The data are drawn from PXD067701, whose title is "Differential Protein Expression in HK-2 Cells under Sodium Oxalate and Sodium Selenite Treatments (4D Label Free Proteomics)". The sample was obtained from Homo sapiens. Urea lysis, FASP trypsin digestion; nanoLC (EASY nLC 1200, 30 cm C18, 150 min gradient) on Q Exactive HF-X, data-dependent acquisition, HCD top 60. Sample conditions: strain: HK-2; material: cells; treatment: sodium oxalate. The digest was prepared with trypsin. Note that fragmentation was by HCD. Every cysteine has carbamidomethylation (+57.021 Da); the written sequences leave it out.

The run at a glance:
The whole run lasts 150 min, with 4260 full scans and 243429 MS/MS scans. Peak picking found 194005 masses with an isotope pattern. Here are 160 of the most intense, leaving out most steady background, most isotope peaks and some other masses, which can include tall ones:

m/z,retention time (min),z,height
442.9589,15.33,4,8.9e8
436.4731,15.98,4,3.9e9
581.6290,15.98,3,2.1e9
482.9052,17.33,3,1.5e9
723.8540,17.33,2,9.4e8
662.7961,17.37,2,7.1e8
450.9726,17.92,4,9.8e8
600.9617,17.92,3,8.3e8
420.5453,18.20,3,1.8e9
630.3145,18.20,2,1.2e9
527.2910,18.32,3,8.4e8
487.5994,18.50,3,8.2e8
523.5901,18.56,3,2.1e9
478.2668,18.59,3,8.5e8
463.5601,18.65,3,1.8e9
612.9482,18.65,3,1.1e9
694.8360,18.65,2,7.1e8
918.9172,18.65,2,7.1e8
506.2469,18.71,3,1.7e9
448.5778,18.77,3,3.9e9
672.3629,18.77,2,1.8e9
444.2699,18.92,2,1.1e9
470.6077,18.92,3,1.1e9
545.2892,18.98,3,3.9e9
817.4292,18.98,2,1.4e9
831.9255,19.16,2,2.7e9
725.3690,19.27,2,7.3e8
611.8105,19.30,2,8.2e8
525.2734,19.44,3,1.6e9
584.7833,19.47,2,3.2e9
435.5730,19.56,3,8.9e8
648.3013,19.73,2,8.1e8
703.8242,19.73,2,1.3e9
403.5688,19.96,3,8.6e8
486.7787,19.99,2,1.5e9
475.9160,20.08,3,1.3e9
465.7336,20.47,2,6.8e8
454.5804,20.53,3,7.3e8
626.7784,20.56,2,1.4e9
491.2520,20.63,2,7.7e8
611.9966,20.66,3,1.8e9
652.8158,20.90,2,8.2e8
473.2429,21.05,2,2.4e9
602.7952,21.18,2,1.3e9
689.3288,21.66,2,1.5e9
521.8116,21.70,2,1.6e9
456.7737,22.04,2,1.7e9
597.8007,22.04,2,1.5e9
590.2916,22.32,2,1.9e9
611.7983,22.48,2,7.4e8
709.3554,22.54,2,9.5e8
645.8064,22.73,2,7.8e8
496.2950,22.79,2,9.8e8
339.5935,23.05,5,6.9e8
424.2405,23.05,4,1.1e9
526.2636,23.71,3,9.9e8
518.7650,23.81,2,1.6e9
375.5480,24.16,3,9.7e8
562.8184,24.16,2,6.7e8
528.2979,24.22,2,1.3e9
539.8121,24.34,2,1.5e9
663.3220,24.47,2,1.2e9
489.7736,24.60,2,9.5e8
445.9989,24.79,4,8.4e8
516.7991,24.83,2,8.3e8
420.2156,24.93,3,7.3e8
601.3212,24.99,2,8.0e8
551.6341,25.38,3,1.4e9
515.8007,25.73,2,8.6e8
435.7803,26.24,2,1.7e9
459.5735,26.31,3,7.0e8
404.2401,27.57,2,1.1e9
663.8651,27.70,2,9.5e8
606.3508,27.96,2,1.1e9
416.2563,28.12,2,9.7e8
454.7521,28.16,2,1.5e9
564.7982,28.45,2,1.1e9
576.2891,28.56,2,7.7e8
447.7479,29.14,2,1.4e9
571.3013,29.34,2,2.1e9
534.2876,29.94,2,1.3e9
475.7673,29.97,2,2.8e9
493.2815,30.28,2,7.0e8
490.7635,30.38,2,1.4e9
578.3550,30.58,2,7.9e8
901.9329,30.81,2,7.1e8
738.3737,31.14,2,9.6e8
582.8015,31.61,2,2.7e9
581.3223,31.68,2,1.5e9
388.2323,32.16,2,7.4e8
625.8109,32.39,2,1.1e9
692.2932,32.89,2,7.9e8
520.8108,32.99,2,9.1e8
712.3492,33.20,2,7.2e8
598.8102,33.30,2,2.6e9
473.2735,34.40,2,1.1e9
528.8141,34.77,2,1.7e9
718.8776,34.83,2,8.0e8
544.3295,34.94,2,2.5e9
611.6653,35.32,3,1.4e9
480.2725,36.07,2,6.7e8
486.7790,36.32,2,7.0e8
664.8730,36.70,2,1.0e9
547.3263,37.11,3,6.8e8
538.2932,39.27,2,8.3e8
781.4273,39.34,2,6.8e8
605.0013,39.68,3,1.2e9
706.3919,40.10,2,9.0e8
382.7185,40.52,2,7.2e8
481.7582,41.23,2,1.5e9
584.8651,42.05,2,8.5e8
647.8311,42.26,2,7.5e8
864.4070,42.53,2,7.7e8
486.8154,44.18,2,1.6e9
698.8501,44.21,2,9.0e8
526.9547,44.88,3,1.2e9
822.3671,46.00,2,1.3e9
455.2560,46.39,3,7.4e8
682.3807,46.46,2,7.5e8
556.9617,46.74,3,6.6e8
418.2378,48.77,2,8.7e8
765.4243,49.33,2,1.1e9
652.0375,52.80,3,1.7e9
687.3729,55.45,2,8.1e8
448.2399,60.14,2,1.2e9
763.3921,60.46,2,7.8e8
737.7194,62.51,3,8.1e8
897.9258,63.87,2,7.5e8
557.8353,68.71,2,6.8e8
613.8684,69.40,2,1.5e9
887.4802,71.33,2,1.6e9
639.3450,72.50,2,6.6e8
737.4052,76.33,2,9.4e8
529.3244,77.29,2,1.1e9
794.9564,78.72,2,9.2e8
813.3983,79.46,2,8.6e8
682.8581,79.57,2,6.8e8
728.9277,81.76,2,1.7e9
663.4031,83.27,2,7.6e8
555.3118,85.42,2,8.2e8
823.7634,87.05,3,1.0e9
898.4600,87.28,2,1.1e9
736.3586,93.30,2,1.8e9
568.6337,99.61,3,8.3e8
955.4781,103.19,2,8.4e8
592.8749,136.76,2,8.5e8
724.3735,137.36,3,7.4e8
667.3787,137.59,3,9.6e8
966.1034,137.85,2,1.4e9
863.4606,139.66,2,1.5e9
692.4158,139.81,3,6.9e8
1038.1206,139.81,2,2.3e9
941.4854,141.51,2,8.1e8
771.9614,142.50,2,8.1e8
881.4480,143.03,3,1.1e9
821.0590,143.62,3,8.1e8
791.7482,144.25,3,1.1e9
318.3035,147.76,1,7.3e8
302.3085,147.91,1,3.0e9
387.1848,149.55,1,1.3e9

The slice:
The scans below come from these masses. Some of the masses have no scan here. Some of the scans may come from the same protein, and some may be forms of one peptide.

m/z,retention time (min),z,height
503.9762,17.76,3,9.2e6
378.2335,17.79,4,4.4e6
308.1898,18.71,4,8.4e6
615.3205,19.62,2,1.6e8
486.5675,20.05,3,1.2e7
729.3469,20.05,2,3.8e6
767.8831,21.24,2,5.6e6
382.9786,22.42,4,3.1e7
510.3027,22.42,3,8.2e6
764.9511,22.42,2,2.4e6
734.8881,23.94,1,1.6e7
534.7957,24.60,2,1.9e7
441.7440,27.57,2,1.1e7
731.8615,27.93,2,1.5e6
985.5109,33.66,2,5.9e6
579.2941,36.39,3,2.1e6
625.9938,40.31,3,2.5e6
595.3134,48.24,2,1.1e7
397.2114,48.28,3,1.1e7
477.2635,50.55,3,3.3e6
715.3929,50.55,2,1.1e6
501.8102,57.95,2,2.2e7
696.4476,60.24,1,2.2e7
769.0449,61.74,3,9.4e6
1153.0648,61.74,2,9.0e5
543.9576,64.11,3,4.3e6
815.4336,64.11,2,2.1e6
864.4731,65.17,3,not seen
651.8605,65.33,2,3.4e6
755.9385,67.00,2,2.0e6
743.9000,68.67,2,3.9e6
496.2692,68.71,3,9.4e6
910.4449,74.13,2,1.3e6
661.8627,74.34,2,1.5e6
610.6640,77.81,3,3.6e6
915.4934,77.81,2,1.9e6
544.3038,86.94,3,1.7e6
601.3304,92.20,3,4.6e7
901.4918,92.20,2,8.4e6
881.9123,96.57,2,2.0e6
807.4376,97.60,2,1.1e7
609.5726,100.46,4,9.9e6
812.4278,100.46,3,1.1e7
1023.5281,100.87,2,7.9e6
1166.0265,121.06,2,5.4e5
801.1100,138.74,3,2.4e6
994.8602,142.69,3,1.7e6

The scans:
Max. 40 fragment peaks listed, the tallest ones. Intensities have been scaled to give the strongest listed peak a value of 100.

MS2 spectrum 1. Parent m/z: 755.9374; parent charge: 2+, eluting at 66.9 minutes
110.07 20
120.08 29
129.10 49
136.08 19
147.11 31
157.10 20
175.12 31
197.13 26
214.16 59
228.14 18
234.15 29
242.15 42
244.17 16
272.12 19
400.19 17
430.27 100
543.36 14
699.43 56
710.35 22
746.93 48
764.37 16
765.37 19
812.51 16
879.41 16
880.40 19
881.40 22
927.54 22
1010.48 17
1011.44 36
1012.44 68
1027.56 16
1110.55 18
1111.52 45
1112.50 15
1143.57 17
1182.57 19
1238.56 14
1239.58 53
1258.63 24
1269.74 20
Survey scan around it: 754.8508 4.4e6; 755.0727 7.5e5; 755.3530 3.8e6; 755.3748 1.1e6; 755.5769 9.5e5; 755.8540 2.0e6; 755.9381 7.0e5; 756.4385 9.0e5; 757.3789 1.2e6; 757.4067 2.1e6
Proposed sequence: QILENELQIPVSK, 0.99
Peak annotations:
m/z 430.27: y(4)
m/z 214.16: a(2)
m/z 129.10: y(1)-H2O
m/z 746.93: p-H2O++
m/z 242.15: b(2)
m/z 147.11: y(1)
m/z 234.15: y(2)
m/z 543.36: y(5)

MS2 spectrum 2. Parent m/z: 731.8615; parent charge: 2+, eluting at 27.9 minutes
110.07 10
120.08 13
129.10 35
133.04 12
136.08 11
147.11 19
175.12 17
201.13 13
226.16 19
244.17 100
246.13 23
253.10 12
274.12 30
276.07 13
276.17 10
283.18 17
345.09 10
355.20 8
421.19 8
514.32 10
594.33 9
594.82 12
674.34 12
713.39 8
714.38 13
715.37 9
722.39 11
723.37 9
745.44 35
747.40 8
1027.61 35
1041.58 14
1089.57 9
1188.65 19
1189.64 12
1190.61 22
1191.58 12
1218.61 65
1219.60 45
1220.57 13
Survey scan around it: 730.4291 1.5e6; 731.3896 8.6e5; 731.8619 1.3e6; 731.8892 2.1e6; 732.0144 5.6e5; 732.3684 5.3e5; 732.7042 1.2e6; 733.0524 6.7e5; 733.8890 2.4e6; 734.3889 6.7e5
Proposed sequence: DCCPGKPLNVFR, 0.90
Peak annotations:
m/z 1027.61: y(9)
m/z 745.44: y(6)
m/z 175.12: y(1)
m/z 276.07: b(2)
m/z 120.08: imm. F
m/z 133.04: imm. C(cam)
m/z 674.34: y(11)++

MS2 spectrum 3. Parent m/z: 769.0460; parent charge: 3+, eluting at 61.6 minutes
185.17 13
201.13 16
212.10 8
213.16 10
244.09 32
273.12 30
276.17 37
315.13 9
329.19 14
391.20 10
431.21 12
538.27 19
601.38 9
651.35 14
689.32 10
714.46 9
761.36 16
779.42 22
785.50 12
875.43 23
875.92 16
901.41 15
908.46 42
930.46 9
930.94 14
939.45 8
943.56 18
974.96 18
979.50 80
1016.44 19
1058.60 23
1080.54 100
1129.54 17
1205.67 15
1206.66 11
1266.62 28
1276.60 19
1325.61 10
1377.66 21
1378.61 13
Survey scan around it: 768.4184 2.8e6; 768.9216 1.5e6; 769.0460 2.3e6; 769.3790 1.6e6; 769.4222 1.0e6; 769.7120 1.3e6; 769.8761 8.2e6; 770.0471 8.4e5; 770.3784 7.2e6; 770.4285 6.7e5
Proposed sequence: GADIAQGTTLTFLDSHCEVNR, 0.90
Peak annotations:
m/z 244.09: b(3)
m/z 875.43: y(15)++
m/z 1377.66: y(11)
m/z 538.27: b(6)-H2O
m/z 1016.44: y(8)
m/z 1276.60: y(10)
m/z 974.96: y(17)++
m/z 1129.54: y(9)
m/z 901.41: y(7)
m/z 930.94: y(16)-NH3++
m/z 689.32: y(11)++
m/z 930.46: y(16)-H2O++
m/z 939.45: y(16)++

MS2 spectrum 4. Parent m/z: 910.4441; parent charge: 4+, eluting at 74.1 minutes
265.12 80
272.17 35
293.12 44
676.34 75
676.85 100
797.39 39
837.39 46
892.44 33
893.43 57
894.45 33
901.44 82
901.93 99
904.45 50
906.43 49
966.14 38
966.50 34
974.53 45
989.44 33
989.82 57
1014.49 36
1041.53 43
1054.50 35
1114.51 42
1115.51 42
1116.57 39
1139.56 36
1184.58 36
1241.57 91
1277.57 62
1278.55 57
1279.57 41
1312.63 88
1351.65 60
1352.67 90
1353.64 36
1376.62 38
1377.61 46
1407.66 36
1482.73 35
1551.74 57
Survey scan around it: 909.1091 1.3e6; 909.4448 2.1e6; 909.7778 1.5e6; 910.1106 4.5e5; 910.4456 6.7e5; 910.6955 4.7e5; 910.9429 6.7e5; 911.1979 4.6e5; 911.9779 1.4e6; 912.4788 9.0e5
Proposed sequence: unassigned

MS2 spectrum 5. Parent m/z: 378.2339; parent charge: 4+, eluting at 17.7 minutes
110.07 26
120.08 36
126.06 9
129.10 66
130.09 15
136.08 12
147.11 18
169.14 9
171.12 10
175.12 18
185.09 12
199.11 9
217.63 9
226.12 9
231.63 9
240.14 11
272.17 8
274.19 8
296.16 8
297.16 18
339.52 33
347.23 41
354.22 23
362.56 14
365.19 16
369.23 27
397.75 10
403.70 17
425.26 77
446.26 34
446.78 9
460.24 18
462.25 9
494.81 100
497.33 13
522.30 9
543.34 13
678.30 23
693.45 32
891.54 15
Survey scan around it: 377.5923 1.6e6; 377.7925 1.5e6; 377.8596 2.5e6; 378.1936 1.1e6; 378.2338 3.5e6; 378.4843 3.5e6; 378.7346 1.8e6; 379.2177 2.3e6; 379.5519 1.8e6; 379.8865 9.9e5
Proposed sequence: KGPAAPPPTPVKPPR, 0.99
Peak annotations:
m/z 494.81: y(9)++
m/z 425.26: b(5)
m/z 347.23: y(6)++
m/z 693.45: y(6)
m/z 369.23: y(3)
m/z 354.22: b(4)
m/z 175.12: y(1)
m/z 297.16: internal-GPAA
m/z 891.54: y(8)
m/z 362.56: y(10)+++
m/z 543.34: y(10)++
m/z 497.33: y(4)
m/z 240.14: internal-PAA
m/z 171.12: internal-PT-CO
m/z 397.75: y(7)++
m/z 199.11: internal-PT
m/z 226.12: internal-GPA
m/z 522.30: b(6)
m/z 296.16: internal-PPT
m/z 272.17: y(2)

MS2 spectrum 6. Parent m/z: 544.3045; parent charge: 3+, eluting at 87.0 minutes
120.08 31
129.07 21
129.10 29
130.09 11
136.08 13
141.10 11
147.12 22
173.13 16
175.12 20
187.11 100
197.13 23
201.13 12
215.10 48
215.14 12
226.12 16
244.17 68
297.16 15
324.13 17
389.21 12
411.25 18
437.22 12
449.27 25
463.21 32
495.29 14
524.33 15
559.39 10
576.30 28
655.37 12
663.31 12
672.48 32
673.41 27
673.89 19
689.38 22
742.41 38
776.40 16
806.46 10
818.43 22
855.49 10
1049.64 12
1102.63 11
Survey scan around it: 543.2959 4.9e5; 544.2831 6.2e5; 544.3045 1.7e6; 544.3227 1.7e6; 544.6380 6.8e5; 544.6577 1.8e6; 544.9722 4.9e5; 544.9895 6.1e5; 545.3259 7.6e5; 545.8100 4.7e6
Proposed sequence: EGHLPEILSMIHVR, 0.99
Peak annotations:
m/z 742.41: y(6)
m/z 175.12: y(1)
m/z 411.25: y(3)
m/z 324.13: b(3)
m/z 776.40: b(7)
m/z 524.33: y(4)
m/z 655.37: y(5)
m/z 663.31: b(6)
m/z 437.22: b(4)
m/z 855.49: y(7)

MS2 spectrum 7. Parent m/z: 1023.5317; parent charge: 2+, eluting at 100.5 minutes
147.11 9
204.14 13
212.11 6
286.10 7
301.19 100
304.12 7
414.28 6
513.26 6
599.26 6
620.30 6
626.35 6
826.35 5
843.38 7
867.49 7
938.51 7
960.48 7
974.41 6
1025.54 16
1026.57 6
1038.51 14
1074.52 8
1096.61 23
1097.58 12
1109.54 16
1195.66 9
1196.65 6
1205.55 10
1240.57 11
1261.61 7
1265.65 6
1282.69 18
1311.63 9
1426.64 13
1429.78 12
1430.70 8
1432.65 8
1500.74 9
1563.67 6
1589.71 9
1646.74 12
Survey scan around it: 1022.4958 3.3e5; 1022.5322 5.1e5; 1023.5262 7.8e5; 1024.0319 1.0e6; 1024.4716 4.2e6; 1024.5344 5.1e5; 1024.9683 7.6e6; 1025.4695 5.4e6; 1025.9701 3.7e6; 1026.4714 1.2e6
Proposed sequence: ESLSEAFSVASAAAVLSHNR, 0.90
Peak annotations:
m/z 1096.61: y(11)
m/z 1282.69: y(13)
m/z 1025.54: y(10)
m/z 1429.78: y(14)
m/z 1195.66: y(12)
m/z 867.49: y(8)
m/z 938.51: y(9)
m/z 626.35: y(5)
m/z 513.26: y(4)
m/z 599.26: b(6)-H2O
m/z 1265.65: y(13)-NH3

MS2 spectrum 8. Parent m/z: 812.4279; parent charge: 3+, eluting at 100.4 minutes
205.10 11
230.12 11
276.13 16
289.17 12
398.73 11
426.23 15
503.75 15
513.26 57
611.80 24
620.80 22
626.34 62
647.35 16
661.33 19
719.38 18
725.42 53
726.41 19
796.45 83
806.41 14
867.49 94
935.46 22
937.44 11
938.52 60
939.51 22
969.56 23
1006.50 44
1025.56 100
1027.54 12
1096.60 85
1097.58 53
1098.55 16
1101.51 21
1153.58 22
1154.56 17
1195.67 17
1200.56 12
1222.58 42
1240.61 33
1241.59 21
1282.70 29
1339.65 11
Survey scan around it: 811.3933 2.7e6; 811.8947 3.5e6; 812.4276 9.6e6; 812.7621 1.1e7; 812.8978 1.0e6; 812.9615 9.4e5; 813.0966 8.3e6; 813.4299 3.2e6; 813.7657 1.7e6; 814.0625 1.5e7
Relative to scan 7, the neutral mass is about 389.21 Da heavier. The peaks in common include scan 7's y(4), y(5), y(8), y(9), y(10), y(11), y(12) and y(13).
Proposed sequence: KNFESLSEAFSVASAAAVLSHNR, 0.99
Peak annotations:
m/z 1025.56: y(10)
m/z 867.49: y(8)
m/z 1096.60: y(11)
m/z 796.45: y(7)
m/z 626.34: y(5)
m/z 938.52: y(9)
m/z 513.26: y(4)
m/z 725.42: y(6)
m/z 1006.50: b(9)
m/z 1222.58: b(11)-H2O
m/z 1240.61: b(11)
m/z 1282.70: y(13)
m/z 611.80: b(11)-H2O++
m/z 620.80: b(11)++
m/z 1153.58: b(10)
m/z 935.46: b(8)
m/z 661.33: b(12)-H2O++
m/z 719.38: b(6)
m/z 1195.67: y(12)
m/z 426.23: y(3)
m/z 503.75: b(9)++
m/z 806.41: b(7)
m/z 289.17: y(2)
m/z 205.10: y(3)-NH3++
m/z 230.12: internal-ASA
m/z 398.73: y(7)++
m/z 1339.65: b(12)

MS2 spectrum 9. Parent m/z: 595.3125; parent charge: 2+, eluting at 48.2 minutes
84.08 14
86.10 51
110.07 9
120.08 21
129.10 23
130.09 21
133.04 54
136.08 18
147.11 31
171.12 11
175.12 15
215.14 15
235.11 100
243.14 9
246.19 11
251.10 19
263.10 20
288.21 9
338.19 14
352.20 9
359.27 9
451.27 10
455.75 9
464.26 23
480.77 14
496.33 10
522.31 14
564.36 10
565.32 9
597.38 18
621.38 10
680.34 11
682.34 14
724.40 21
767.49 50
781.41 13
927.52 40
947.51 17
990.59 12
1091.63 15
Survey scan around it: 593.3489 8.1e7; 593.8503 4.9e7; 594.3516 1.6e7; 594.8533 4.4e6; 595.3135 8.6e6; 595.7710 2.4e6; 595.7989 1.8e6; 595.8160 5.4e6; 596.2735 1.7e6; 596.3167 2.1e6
Proposed sequence: DFCGLTHLVK, 0.99
Peak annotations:
m/z 235.11: a(2)
m/z 133.04: imm. C(cam)
m/z 86.10: imm. L/I
m/z 767.49: y(7)
m/z 927.52: y(8)
m/z 147.11: y(1)
m/z 464.26: y(8)++
m/z 129.10: y(1)-H2O
m/z 130.09: y(1)-NH3
m/z 120.08: imm. F
m/z 263.10: b(2)
m/z 597.38: y(5)
m/z 215.14: internal-LT
m/z 84.08: imm. K-NH3
m/z 171.12: internal-GL
m/z 246.19: y(2)
m/z 496.33: y(4)
m/z 451.27: internal-THLV
m/z 455.75: y(8)-NH3++
m/z 110.07: imm. H
m/z 352.20: internal-LTH
m/z 359.27: y(3)

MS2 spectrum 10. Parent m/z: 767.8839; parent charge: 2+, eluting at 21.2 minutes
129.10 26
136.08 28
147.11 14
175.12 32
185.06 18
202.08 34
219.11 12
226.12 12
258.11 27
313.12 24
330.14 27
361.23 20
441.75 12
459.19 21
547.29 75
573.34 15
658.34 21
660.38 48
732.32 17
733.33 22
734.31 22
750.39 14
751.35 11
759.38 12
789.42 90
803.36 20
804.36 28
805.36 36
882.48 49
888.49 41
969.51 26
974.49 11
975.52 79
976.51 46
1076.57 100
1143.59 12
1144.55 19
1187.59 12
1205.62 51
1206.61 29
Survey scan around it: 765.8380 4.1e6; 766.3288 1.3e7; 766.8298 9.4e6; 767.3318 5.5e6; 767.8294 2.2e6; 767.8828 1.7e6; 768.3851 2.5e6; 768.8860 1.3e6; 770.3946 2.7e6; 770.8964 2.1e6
Proposed sequence: SNQETSVEIGESVR, 0.99
Peak annotations:
m/z 1076.57: y(10)
m/z 789.42: y(7)
m/z 975.52: y(9)
m/z 547.29: y(5)
m/z 1205.62: y(11)
m/z 660.38: y(6)
m/z 888.49: y(8)
m/z 202.08: b(2)
m/z 175.12: y(1)
m/z 330.14: b(3)
m/z 258.11: internal-QE
m/z 313.12: b(3)-NH3
m/z 459.19: b(4)
m/z 658.34: y(12)-H2O++
m/z 361.23: y(3)
m/z 185.06: b(2)-NH3

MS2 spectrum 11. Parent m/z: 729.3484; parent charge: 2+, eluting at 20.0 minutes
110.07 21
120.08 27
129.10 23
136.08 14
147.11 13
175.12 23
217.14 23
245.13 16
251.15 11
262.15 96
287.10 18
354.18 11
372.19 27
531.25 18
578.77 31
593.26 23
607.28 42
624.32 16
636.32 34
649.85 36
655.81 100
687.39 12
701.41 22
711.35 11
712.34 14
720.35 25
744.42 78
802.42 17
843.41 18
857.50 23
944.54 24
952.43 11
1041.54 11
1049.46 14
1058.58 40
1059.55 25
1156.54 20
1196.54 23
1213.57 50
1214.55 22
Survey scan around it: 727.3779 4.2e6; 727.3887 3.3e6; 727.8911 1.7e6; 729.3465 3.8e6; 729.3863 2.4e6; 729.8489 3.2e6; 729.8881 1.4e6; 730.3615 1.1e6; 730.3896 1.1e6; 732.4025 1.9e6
Proposed sequence: FPGPSELHSEDSR, 0.99
Peak annotations:
m/z 655.81: y(12)++
m/z 262.15: y(2)
m/z 1213.57: y(11)
m/z 607.28: y(11)++
m/z 578.77: y(10)++
m/z 120.08: imm. F
m/z 720.35: p-H2O++
m/z 175.12: y(1)
m/z 217.14: a(2)
m/z 593.26: y(5)
m/z 1196.54: b(11)
m/z 110.07: imm. H
m/z 1156.54: y(10)
m/z 843.41: y(7)
m/z 245.13: b(2)
m/z 251.15: internal-LH

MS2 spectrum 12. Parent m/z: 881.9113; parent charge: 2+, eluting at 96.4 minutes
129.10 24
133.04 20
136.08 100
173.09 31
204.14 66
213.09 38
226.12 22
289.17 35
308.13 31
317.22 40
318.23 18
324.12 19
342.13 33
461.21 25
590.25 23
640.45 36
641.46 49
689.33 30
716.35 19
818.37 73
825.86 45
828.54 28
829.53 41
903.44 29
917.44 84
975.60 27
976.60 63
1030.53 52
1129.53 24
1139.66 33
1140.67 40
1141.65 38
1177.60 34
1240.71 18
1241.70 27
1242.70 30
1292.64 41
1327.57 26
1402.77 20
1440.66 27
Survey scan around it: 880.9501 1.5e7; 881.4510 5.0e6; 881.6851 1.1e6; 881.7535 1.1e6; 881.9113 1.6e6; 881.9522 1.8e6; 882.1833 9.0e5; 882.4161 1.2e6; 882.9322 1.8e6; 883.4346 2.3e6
Proposed sequence: SGYYDFLVEVEGDNR, 0.99
Peak annotations:
m/z 136.08: imm. Y
m/z 917.44: y(8)
m/z 818.37: y(7)
m/z 1030.53: y(9)
m/z 1292.64: y(11)
m/z 289.17: y(2)
m/z 1177.60: y(10)
m/z 308.13: b(3)
m/z 689.33: y(6)
m/z 461.21: y(4)
m/z 590.25: y(5)

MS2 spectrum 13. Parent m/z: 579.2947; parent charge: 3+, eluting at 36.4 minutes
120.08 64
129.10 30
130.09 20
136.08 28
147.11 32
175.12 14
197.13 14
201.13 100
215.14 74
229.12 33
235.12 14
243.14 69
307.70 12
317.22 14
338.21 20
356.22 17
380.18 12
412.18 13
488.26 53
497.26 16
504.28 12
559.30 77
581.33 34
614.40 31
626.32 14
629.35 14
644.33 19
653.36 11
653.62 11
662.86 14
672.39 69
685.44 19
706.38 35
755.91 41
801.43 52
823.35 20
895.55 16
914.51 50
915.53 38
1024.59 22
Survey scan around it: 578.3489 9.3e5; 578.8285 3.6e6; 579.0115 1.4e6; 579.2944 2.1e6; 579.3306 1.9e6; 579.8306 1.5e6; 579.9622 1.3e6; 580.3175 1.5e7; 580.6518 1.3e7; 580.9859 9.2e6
Proposed sequence: HPYVFPDGNANTYIK, 0.60
Peak annotations:
m/z 120.08: imm. F
m/z 147.11: y(1)
m/z 129.10: y(1)-H2O
m/z 136.08: imm. Y
m/z 130.09: y(1)-NH3
m/z 644.33: b(5)
m/z 235.12: b(2)
m/z 626.32: b(5)-H2O
m/z 380.18: b(3)-H2O

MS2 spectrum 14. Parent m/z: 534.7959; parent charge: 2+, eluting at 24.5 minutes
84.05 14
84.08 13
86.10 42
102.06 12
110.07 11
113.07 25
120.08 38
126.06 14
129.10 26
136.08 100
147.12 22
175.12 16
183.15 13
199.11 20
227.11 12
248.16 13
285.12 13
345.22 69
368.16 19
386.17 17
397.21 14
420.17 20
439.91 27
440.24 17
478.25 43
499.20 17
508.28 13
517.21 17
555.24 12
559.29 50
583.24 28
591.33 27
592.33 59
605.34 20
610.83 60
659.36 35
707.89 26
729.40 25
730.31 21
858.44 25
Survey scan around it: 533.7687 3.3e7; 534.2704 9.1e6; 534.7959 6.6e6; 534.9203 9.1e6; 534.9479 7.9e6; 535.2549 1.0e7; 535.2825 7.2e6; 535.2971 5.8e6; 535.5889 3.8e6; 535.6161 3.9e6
Proposed sequence: LPEGLPEASR, 0.99
Peak annotations:
m/z 559.29: y(5)
m/z 478.25: y(9)++
m/z 86.10: imm. L/I
m/z 729.40: y(7)
m/z 858.44: y(8)
m/z 175.12: y(1)
m/z 397.21: b(4)
m/z 84.05: imm. E-H2O
m/z 183.15: a(2)
m/z 102.06: imm. E

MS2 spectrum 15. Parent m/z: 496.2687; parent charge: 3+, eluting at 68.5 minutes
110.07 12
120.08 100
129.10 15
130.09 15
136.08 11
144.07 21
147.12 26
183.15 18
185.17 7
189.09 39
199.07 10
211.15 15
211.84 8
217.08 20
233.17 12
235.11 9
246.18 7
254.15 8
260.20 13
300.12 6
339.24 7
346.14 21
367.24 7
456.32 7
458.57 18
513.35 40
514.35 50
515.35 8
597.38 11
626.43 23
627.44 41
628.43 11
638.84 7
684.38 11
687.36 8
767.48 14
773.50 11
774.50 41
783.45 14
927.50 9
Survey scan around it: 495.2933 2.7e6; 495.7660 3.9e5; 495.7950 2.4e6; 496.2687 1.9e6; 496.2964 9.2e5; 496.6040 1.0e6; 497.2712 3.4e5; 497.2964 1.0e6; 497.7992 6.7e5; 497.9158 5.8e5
Against scan 9, the neutral mass is about 297.17 Da heavier. Recurring here: scan 9's y(1), y(2), y(5), y(7) and y(8).
Proposed sequence: LPSDFCGLTHLVK, 0.95
Peak annotations:
m/z 120.08: imm. F
m/z 147.12: y(1)
m/z 183.15: a(2)
m/z 458.57: y(12)+++
m/z 129.10: y(1)-H2O
m/z 130.09: y(1)-NH3
m/z 211.15: b(2)
m/z 767.48: y(7)
m/z 110.07: imm. H
m/z 597.38: y(5)
m/z 927.50: y(8)
m/z 687.36: y(12)++
m/z 638.84: y(11)++
m/z 246.18: y(2)
m/z 300.12: internal-PSD

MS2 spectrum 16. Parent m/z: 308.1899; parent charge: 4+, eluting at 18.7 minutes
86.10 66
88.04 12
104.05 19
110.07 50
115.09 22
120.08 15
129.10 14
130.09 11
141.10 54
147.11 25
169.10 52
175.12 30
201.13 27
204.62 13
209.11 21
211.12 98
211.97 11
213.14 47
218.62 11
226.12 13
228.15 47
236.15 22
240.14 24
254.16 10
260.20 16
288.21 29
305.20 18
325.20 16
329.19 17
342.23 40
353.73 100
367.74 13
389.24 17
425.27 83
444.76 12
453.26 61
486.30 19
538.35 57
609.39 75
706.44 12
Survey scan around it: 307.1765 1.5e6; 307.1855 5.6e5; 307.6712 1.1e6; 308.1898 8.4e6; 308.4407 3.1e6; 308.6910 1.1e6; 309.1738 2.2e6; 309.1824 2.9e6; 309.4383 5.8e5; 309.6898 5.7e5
Proposed sequence: ARPQAPALHLR, 0.99
Peak annotations:
m/z 353.73: y(6)++
m/z 211.12: b(2)-NH3
m/z 425.27: y(3)
m/z 609.39: y(5)
m/z 86.10: imm. L/I
m/z 453.26: b(4)
m/z 538.35: y(4)
m/z 141.10: internal-AP-CO
m/z 169.10: internal-AP
m/z 110.07: imm. H
m/z 213.14: y(3)++
m/z 228.15: b(2)
m/z 175.12: y(1)
m/z 288.21: y(2)
m/z 236.15: y(6)+++
m/z 305.20: y(5)++
m/z 389.24: y(7)++
m/z 325.20: b(3)
m/z 204.62: y(3)-NH3++
m/z 444.76: y(8)-NH3++
m/z 706.44: y(6)
m/z 218.62: b(4)-NH3++
m/z 254.16: internal-RP

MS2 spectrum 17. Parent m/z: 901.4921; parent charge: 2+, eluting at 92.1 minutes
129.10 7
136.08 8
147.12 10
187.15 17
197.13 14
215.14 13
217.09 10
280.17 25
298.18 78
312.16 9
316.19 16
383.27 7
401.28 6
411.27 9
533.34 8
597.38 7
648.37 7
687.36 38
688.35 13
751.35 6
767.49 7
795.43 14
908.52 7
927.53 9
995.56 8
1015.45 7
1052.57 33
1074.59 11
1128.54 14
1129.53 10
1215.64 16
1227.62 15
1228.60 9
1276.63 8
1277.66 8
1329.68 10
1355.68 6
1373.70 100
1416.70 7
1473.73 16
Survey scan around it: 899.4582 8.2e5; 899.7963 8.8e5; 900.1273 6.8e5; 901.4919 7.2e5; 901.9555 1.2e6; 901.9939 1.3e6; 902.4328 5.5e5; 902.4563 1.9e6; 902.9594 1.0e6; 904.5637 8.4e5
Compared with scan 15, this peptide measures about 315.19 Da heavier. The peaks in common include that scan's y(1), y(5), y(7) and y(12)++.
Proposed sequence: LTTLPSDFCGLTHLVK, 0.99
Peak annotations:
m/z 1373.70: y(12)
m/z 298.18: b(3)-H2O
m/z 687.36: y(12)++
m/z 187.15: a(2)
m/z 316.19: b(3)
m/z 197.13: b(2)-H2O
m/z 215.14: b(2)
m/z 1074.59: y(9)
m/z 147.12: y(1)
m/z 411.27: b(4)-H2O
m/z 129.10: y(1)-H2O
m/z 767.49: y(7)
m/z 597.38: y(5)
m/z 1355.68: y(12)-H2O

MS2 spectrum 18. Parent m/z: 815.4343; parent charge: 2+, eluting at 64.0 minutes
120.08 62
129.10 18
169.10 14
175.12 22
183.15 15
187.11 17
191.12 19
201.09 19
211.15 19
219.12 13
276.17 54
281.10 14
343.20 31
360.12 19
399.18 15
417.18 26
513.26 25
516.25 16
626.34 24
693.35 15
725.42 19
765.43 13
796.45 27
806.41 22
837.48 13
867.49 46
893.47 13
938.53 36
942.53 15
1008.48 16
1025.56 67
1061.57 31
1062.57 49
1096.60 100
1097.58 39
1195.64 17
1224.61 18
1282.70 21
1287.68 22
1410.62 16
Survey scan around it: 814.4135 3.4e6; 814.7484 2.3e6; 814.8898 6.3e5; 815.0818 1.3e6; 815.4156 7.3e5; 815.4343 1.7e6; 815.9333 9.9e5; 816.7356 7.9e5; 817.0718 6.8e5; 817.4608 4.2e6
Against scan 7, the neutral mass is about 416.19 Da lighter. The peaks in common include scan 7's y(4), y(5), y(8), y(9), y(10), y(11) and y(13).
Proposed sequence: EAFSVASAAAVLSHNR, 0.99
Peak annotations:
m/z 1096.60: y(11)
m/z 1025.56: y(10)
m/z 120.08: imm. F
m/z 867.49: y(8)
m/z 938.53: y(9)
m/z 796.45: y(7)
m/z 417.18: b(4)-H2O
m/z 513.26: y(4)
m/z 626.34: y(5)
m/z 175.12: y(1)
m/z 1282.70: y(13)
m/z 191.12: internal-AF-CO
m/z 725.42: y(6)
m/z 201.09: b(2)
m/z 187.11: internal-SV
m/z 516.25: b(5)-H2O
m/z 169.10: internal-SV-H2O
m/z 219.12: internal-AF

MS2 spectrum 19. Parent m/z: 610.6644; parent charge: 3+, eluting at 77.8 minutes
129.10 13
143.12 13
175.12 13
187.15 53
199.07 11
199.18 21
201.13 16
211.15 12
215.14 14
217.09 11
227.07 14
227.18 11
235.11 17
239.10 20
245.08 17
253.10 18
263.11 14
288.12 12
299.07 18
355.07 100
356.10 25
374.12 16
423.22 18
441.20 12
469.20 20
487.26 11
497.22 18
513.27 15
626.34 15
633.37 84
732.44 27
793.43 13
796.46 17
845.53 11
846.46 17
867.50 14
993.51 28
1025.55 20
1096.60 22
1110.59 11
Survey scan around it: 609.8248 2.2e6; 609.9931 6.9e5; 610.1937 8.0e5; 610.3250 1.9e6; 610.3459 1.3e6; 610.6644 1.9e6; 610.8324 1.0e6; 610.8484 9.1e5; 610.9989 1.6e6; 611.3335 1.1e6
Relative to scan 18, this peptide measures about 200.12 Da heavier. The peaks in common include that scan's y(1), y(4), y(5), y(7), y(8), y(10) and y(11).
Proposed sequence: LSEAFSVASAAAVLSHNR, 0.90
Peak annotations:
m/z 1096.60: y(11)
m/z 1025.55: y(10)
m/z 796.46: y(7)
m/z 201.13: b(2)
m/z 626.34: y(5)
m/z 513.27: y(4)
m/z 867.50: y(8)
m/z 175.12: y(1)

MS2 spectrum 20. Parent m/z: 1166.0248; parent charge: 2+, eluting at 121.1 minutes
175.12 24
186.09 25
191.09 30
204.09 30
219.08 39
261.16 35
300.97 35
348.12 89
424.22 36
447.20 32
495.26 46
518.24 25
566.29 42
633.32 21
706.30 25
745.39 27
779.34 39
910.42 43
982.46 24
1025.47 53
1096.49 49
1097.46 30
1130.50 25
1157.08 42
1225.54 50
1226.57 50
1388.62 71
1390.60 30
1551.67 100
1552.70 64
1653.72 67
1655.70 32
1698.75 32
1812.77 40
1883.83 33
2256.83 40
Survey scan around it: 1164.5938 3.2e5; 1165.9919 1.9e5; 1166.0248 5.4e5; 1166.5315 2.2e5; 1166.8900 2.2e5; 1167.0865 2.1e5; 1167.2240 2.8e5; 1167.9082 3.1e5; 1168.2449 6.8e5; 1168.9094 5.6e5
Proposed sequence: SMEVANFYYEADCLAAAYGGK selected as M+1, 0.99
Peak annotations:
m/z 1551.67: y(14)
m/z 348.12: b(3)
m/z 1388.62: y(13)
m/z 1025.47: y(10)
m/z 1225.54: y(12)
m/z 1096.49: y(11)
m/z 495.26: y(5)
m/z 566.29: y(6)
m/z 1812.77: y(16)
m/z 779.34: b(7)
m/z 219.08: b(2)
m/z 424.22: y(4)
m/z 261.16: y(3)
m/z 1883.83: y(17)
m/z 1698.75: y(15)
m/z 191.09: a(2)
m/z 186.09: internal-AN

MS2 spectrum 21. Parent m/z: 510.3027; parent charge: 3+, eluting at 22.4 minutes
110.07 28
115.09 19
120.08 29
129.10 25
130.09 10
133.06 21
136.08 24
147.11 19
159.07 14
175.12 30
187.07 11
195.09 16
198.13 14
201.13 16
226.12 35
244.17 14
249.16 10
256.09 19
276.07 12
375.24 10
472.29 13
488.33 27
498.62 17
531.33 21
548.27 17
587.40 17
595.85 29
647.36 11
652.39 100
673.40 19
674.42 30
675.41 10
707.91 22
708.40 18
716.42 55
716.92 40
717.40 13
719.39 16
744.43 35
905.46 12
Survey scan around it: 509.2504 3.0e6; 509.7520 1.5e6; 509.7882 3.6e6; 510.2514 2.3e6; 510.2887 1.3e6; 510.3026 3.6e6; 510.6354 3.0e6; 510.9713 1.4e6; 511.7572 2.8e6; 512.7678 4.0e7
Proposed sequence: PQLELHLRPQAAR, 0.85
Peak annotations:
m/z 652.39: y(11)++
m/z 716.42: y(12)++
m/z 226.12: b(2)
m/z 175.12: y(1)
m/z 595.85: y(10)++
m/z 110.07: imm. H
m/z 707.91: y(12)-NH3++
m/z 531.33: y(9)++
m/z 198.13: a(2)

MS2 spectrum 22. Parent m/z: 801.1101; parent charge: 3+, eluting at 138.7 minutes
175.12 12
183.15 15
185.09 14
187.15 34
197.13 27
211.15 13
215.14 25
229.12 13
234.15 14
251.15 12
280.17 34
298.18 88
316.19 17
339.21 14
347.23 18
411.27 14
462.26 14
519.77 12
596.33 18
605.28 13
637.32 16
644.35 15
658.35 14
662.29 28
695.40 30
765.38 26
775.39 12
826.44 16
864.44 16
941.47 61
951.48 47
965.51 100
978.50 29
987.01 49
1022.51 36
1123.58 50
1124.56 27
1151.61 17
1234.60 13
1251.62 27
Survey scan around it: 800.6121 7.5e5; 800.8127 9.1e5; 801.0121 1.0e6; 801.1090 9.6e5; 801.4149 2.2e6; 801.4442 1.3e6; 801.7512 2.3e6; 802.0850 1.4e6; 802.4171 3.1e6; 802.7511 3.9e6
Proposed sequence: LTTLPSDFCGLTHLVK(carb)LDLSK, 0.30
Peak annotations:
m/z 298.18: b(3)-H2O
m/z 187.15: a(2)
m/z 197.13: b(2)-H2O
m/z 215.14: b(2)
m/z 347.23: y(3)
m/z 316.19: b(3)
m/z 234.15: y(2)
m/z 411.27: b(4)-H2O
m/z 462.26: y(4)

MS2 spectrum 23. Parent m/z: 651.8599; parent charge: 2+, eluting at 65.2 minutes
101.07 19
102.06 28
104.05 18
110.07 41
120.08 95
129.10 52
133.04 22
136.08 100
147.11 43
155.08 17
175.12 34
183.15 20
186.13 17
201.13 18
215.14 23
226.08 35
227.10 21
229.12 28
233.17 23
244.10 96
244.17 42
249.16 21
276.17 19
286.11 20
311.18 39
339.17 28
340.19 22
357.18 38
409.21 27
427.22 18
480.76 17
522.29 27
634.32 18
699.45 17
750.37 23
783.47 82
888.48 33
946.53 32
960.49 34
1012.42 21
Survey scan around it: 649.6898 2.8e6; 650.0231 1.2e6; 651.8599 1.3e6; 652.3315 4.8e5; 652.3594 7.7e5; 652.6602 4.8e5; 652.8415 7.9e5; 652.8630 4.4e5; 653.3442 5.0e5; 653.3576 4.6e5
Proposed sequence: ENIYPELSIPK, 0.99
Peak annotations:
m/z 136.08: imm. Y
m/z 244.10: b(2)
m/z 783.47: y(7)
m/z 129.10: y(1)-H2O
m/z 147.11: y(1)
m/z 244.17: y(2)
m/z 357.18: b(3)
m/z 226.08: b(2)-H2O
m/z 946.53: y(8)
m/z 102.06: a(1)
m/z 339.17: b(3)-H2O
m/z 427.22: internal-PELS

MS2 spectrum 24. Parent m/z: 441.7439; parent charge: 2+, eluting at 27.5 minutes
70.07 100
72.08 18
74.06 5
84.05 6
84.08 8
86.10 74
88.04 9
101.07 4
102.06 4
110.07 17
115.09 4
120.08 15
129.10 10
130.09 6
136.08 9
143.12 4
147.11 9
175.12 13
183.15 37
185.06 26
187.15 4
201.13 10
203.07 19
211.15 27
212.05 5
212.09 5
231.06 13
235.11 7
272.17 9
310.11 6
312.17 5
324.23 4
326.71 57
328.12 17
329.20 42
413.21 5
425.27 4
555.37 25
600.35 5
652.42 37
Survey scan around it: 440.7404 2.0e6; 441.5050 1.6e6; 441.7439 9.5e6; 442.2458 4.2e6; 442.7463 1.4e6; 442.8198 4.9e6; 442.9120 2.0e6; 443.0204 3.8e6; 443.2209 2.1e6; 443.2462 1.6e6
Proposed sequence: DDPLLGPR, 0.98
Peak annotations:
m/z 70.07: imm. P
m/z 86.10: imm. L/I
m/z 326.71: y(6)++
m/z 329.20: y(3)
m/z 183.15: internal-PL-CO
m/z 652.42: y(6)
m/z 211.15: internal-PL
m/z 555.37: y(5)
m/z 203.07: a(2)
m/z 328.12: b(3)
m/z 175.12: y(1)
m/z 231.06: b(2)
m/z 88.04: a(1)
m/z 272.17: y(2)
m/z 312.17: y(3)-NH3
m/z 324.23: internal-PLL

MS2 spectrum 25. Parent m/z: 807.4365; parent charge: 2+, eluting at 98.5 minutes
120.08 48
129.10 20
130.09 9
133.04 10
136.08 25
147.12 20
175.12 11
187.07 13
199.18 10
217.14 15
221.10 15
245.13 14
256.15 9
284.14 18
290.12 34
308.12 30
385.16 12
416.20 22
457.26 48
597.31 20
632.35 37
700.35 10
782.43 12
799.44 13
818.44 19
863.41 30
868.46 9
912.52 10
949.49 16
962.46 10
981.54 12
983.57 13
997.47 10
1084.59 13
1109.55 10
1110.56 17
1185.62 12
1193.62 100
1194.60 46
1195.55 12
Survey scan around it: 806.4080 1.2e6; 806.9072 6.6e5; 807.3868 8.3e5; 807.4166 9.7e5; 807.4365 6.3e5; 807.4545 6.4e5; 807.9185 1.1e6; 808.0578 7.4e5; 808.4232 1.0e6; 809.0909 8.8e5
Proposed sequence: EGLETTALFVAATYK, 0.85
Peak annotations:
m/z 120.08: imm. F
m/z 136.08: imm. Y
m/z 129.10: y(1)-H2O
m/z 147.12: y(1)
m/z 799.44: y(7)
m/z 187.07: b(2)
m/z 983.57: y(9)
m/z 1084.59: y(10)
m/z 1185.62: b(12)-H2O
m/z 912.52: y(8)
m/z 130.09: y(1)-NH3

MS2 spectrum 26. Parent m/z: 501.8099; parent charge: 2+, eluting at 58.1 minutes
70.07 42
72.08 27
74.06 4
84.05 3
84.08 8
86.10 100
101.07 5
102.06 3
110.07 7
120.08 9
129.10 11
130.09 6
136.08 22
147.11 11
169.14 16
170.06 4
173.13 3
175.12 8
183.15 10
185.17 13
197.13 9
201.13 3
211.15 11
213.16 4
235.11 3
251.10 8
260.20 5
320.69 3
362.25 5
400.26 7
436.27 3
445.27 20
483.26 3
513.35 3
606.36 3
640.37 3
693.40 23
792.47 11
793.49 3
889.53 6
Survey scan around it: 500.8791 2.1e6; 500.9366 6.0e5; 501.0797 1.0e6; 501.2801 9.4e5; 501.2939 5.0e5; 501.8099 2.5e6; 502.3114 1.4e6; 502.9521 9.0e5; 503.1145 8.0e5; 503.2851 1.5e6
Proposed sequence: LPVSFAQLK, 0.99
Peak annotations:
m/z 86.10: imm. L/I
m/z 70.07: imm. P
m/z 72.08: imm. V
m/z 693.40: y(6)
m/z 445.27: y(8)++
m/z 169.14: internal-PV-CO
m/z 211.15: b(2)
m/z 792.47: y(7)
m/z 129.10: y(1)-H2O
m/z 147.11: y(1)
m/z 183.15: a(2)
m/z 120.08: imm. F
m/z 197.13: internal-PV
m/z 84.08: imm. K-NH3
m/z 889.53: y(8)
m/z 130.09: y(1)-NH3
m/z 260.20: y(2)
m/z 101.07: imm. Q
m/z 84.05: imm. Q-NH3

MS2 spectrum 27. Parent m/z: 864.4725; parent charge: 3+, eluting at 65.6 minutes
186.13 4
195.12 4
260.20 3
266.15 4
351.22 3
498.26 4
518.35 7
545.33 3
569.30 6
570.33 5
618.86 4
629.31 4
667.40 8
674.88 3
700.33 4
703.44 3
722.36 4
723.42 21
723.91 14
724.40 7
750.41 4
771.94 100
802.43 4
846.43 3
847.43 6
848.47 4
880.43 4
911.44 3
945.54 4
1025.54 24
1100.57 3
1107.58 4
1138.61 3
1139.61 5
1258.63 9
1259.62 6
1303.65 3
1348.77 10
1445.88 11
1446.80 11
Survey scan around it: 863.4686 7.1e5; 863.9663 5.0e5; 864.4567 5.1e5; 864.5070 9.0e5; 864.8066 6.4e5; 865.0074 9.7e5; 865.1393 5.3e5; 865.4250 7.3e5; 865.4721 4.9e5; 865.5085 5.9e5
Proposed sequence: GALHPGCFAPLHPPPPPPPPPAELK, 0.90
Peak annotations:
m/z 1258.63: b(12)
m/z 667.40: y(13)++
m/z 570.33: y(11)++
m/z 945.54: y(9)
m/z 618.86: y(12)++
m/z 911.44: b(9)
m/z 260.20: y(2)

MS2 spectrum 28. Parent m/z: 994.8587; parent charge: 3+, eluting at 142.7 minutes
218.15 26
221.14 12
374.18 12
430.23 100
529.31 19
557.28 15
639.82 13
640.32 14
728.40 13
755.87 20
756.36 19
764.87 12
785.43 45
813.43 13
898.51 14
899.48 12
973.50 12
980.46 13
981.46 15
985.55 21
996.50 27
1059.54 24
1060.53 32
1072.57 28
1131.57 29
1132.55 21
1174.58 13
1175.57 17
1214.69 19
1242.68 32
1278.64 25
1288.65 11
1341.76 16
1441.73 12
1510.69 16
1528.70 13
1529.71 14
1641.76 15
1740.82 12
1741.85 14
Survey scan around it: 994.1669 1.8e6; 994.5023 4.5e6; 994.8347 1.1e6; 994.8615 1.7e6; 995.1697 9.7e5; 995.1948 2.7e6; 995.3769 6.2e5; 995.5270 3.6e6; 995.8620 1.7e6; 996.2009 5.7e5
Proposed sequence: DRPFTNLESAFYSIVGLSSLGAQVPDAK, 0.90
Peak annotations:
m/z 430.23: y(4)
m/z 785.43: y(8)
m/z 1060.53: b(9)
m/z 1242.68: y(13)
m/z 1131.57: b(10)
m/z 1072.57: y(11)
m/z 218.15: y(2)
m/z 1278.64: b(11)
m/z 985.55: y(10)
m/z 755.87: b(13)-H2O++
m/z 756.36: b(13)-NH3++
m/z 529.31: y(5)
m/z 1510.69: b(13)-H2O
m/z 1341.76: y(14)
m/z 557.28: b(10)-H2O++
m/z 898.51: y(9)
m/z 1529.71: b(13) iso1
m/z 640.32: b(11)++ iso1
m/z 1528.70: b(13)
m/z 728.40: y(7)
m/z 639.82: b(11)++
m/z 764.87: b(13)++
m/z 973.50: b(8)

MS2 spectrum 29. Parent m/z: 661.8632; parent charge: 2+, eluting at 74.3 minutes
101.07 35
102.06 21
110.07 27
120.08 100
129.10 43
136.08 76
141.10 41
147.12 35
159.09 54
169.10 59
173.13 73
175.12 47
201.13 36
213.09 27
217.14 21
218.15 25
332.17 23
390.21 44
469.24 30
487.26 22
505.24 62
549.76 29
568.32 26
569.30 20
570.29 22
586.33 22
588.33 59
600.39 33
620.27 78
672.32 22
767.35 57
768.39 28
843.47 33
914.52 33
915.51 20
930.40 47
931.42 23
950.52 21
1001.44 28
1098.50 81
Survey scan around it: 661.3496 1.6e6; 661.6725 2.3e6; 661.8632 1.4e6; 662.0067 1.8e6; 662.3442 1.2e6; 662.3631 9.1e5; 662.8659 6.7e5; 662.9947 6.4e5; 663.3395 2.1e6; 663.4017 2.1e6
Proposed sequence: FPQETLFLEAK, 0.60
Peak annotations:
m/z 120.08: imm. F
m/z 588.33: y(10)++
m/z 201.13: y(2)-NH3
m/z 101.07: imm. Q
m/z 147.12: y(1)
m/z 218.15: y(2)
m/z 102.06: imm. E
m/z 217.14: a(2)
m/z 950.52: y(8)

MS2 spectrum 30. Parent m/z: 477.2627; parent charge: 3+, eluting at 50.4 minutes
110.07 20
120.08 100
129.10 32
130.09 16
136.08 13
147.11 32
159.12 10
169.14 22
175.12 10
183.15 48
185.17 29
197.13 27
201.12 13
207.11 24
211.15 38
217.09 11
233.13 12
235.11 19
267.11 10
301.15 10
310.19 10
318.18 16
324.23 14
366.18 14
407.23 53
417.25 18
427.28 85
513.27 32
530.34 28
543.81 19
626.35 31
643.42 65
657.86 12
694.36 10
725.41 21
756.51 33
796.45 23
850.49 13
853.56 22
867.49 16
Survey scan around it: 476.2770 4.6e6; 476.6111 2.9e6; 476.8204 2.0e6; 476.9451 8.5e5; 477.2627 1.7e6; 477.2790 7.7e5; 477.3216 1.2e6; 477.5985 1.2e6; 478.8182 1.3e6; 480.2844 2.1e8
Relative to scan 18, this peptide measures about 200.09 Da lighter. Recurring here: that scan's y(1), y(4), y(5), y(6), y(7) and y(8).
Proposed sequence: FSVASAAAVLSHNR, 0.90
Peak annotations:
m/z 120.08: imm. F
m/z 513.27: y(4)
m/z 626.35: y(5)
m/z 207.11: a(2)
m/z 796.45: y(7)
m/z 725.41: y(6)
m/z 110.07: imm. H
m/z 235.11: b(2)
m/z 867.49: y(8)
m/z 301.15: internal-ASAA
m/z 175.12: y(1)

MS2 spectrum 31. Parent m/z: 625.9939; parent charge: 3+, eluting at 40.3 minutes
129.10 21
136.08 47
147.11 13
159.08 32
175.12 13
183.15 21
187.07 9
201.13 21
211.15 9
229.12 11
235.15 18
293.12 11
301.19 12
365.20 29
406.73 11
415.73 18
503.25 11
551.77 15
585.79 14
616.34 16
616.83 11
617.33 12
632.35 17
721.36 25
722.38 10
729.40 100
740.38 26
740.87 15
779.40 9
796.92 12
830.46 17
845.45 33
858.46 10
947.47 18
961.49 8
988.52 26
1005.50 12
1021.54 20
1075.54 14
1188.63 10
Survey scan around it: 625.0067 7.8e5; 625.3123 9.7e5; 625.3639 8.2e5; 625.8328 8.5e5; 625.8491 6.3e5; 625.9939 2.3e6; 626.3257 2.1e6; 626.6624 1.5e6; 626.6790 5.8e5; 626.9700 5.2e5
Proposed sequence: DAPIGPHLQSMPSEQIR, 0.99
Peak annotations:
m/z 729.40: y(6)
m/z 845.45: y(15)++
m/z 159.08: a(2)
m/z 365.20: y(6)++
m/z 740.38: y(13)++
m/z 183.15: internal-PI-CO
m/z 947.47: y(8)
m/z 632.35: y(5)
m/z 1075.54: y(9)
m/z 175.12: y(1)
m/z 796.92: y(14)++
m/z 1188.63: y(10)
m/z 187.07: b(2)
m/z 211.15: internal-PI

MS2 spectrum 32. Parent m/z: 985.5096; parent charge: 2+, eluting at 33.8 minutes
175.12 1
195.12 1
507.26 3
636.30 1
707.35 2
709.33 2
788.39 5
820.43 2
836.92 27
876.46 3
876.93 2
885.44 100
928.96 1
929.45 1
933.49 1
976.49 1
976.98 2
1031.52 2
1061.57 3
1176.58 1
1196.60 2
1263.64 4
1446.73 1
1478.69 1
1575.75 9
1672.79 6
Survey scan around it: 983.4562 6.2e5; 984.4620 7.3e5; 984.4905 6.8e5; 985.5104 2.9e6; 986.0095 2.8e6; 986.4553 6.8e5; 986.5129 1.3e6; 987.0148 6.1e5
Proposed sequence: LSPPPSQSDQLLAESSSAR, 0.99
Peak annotations:
m/z 885.44: y(17)++
m/z 836.92: y(16)++
m/z 1575.75: y(15)
m/z 1672.79: y(16)
m/z 788.39: y(15)++
m/z 1263.64: b(12)
m/z 1061.57: y(10)
m/z 507.26: y(5)
m/z 876.93: y(17)-NH3++
m/z 707.35: y(7)
m/z 976.98: p-NH3++
m/z 820.43: y(8)
m/z 928.96: y(18)++
m/z 636.30: y(6)
m/z 933.49: y(9)
m/z 175.12: y(1)
m/z 1478.69: y(14)
m/z 976.49: p-H2O++
m/z 1176.58: y(11)
m/z 195.12: internal-PP
m/z 1446.73: b(14)-NH3

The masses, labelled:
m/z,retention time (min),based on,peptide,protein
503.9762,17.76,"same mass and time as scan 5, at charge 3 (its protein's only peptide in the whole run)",KGPAAPPPTPVKPPR,CAVIN3 (rests on one peptide)
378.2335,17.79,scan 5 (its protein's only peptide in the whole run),KGPAAPPPTPVKPPR,CAVIN3 (rests on one peptide)
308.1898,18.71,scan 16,ARPQAPALHLR,GDF15
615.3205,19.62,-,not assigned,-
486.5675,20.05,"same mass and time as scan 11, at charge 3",FPGPSELHSEDSR,GDF15
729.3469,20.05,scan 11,FPGPSELHSEDSR,GDF15
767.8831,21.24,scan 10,SNQETSVEIGESVR,PRPS2
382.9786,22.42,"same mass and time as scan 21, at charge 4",PQLELHLRPQAAR,GDF15
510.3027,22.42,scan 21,PQLELHLRPQAAR,GDF15
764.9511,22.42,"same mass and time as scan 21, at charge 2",PQLELHLRPQAAR,GDF15
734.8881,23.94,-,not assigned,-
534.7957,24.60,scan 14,LPEGLPEASR,GDF15
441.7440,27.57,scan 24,DDPLLGPR,LARS1
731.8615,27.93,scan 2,DCCPGKPLNVFR,LARS1
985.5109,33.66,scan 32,LSPPPSQSDQLLAESSSAR,GDF15
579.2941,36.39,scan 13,HPYVFPDGNANTYIK (uncertain),"GALNT14, if the peptide is right"
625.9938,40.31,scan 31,DAPIGPHLQSMPSEQIR,EIF3A
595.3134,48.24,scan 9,DFCGLTHLVK,LRRC59
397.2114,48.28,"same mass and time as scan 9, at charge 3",DFCGLTHLVK,LRRC59
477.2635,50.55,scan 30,FSVASAAAVLSHNR,RPN2
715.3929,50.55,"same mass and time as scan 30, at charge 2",FSVASAAAVLSHNR,RPN2
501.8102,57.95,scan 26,LPVSFAQLK,LRRC59
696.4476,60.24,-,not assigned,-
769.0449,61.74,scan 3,GADIAQGTTLTFLDSHCEVNR,GALNT14
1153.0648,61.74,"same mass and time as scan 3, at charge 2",GADIAQGTTLTFLDSHCEVNR,GALNT14
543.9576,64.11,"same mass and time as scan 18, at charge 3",EAFSVASAAAVLSHNR,RPN2
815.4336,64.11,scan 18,EAFSVASAAAVLSHNR,RPN2
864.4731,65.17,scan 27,GALHPGCFAPLHPPPPPPPPPAELK,CEBPB
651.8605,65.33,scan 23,ENIYPELSIPK,GALNT14
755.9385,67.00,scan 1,QILENELQIPVSK,FAF1
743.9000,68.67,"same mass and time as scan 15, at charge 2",LPSDFCGLTHLVK,LRRC59
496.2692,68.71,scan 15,LPSDFCGLTHLVK,LRRC59
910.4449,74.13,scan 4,not assigned,-
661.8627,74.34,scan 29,FPQETLFLEAK (uncertain),"FAF1, if the peptide is right"
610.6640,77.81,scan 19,LSEAFSVASAAAVLSHNR,RPN2
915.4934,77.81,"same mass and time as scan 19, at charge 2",LSEAFSVASAAAVLSHNR,RPN2
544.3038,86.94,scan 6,EGHLPEILSMIHVR,SLC7A11
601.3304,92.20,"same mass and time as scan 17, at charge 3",LTTLPSDFCGLTHLVK,LRRC59
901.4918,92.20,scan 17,LTTLPSDFCGLTHLVK,LRRC59
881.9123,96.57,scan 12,SGYYDFLVEVEGDNR,RPN2
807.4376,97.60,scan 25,EGLETTALFVAATYK,RPN2
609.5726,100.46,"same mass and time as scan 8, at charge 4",KNFESLSEAFSVASAAAVLSHNR,RPN2
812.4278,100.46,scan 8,KNFESLSEAFSVASAAAVLSHNR,RPN2
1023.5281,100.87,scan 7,ESLSEAFSVASAAAVLSHNR,RPN2
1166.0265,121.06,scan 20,SMEVANFYYEADCLAAAYGGK selected as M+1,CEBPB
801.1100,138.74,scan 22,LTTLPSDFCGLTHLVK(carb)LDLSK (only a guess),"LRRC59, if the peptide is right"
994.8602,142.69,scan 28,DRPFTNLESAFYSIVGLSSLGAQVPDAK,RPN2

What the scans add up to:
- Scans 2 and 24: 2 peptides of Leucine--tRNA ligase, cytoplasmic (LARS1, Q9P2J5). These scans cover residues 1051-1062 and 1119-1126 of its 1176 residues.
- Scans 3 and 23: 2 peptides of Polypeptide N-acetylgalactosaminyltransferase 14 (GALNT14, Q96FL9). These scans cover residues 186-206 and 405-415 of its 552 residues. Scan 13 may belong here too.
- Scans 7, 8, 12, 18, 19, 25, 28 and 30: 8 peptides of Dolichyl-diphosphooligosaccharide--protein glycosyltransferase subunit 2 (RPN2, P04844). These scans cover residues 42-69, 203-217, 244-266 and 343-357 of its 631 residues.
- Scans 9, 15, 17 and 26: 4 peptides of Leucine-rich repeat-containing protein 59 (LRRC59, Q96AG4). These scans cover residues 51-66 and 100-108 of its 307 residues. Scan 22 may belong here too.
- Scans 11, 14, 16, 21 and 32: 5 peptides of Growth/differentiation factor 15 (GDF15, Q99988). These scans cover residues 40-52, 110-119 and 148-190 of its 308 residues.
- Scans 20 and 27: 2 peptides of CCAAT/enhancer-binding protein beta (CEBPB, P17676). These scans cover residues 23-43 and 150-174 of its 345 residues.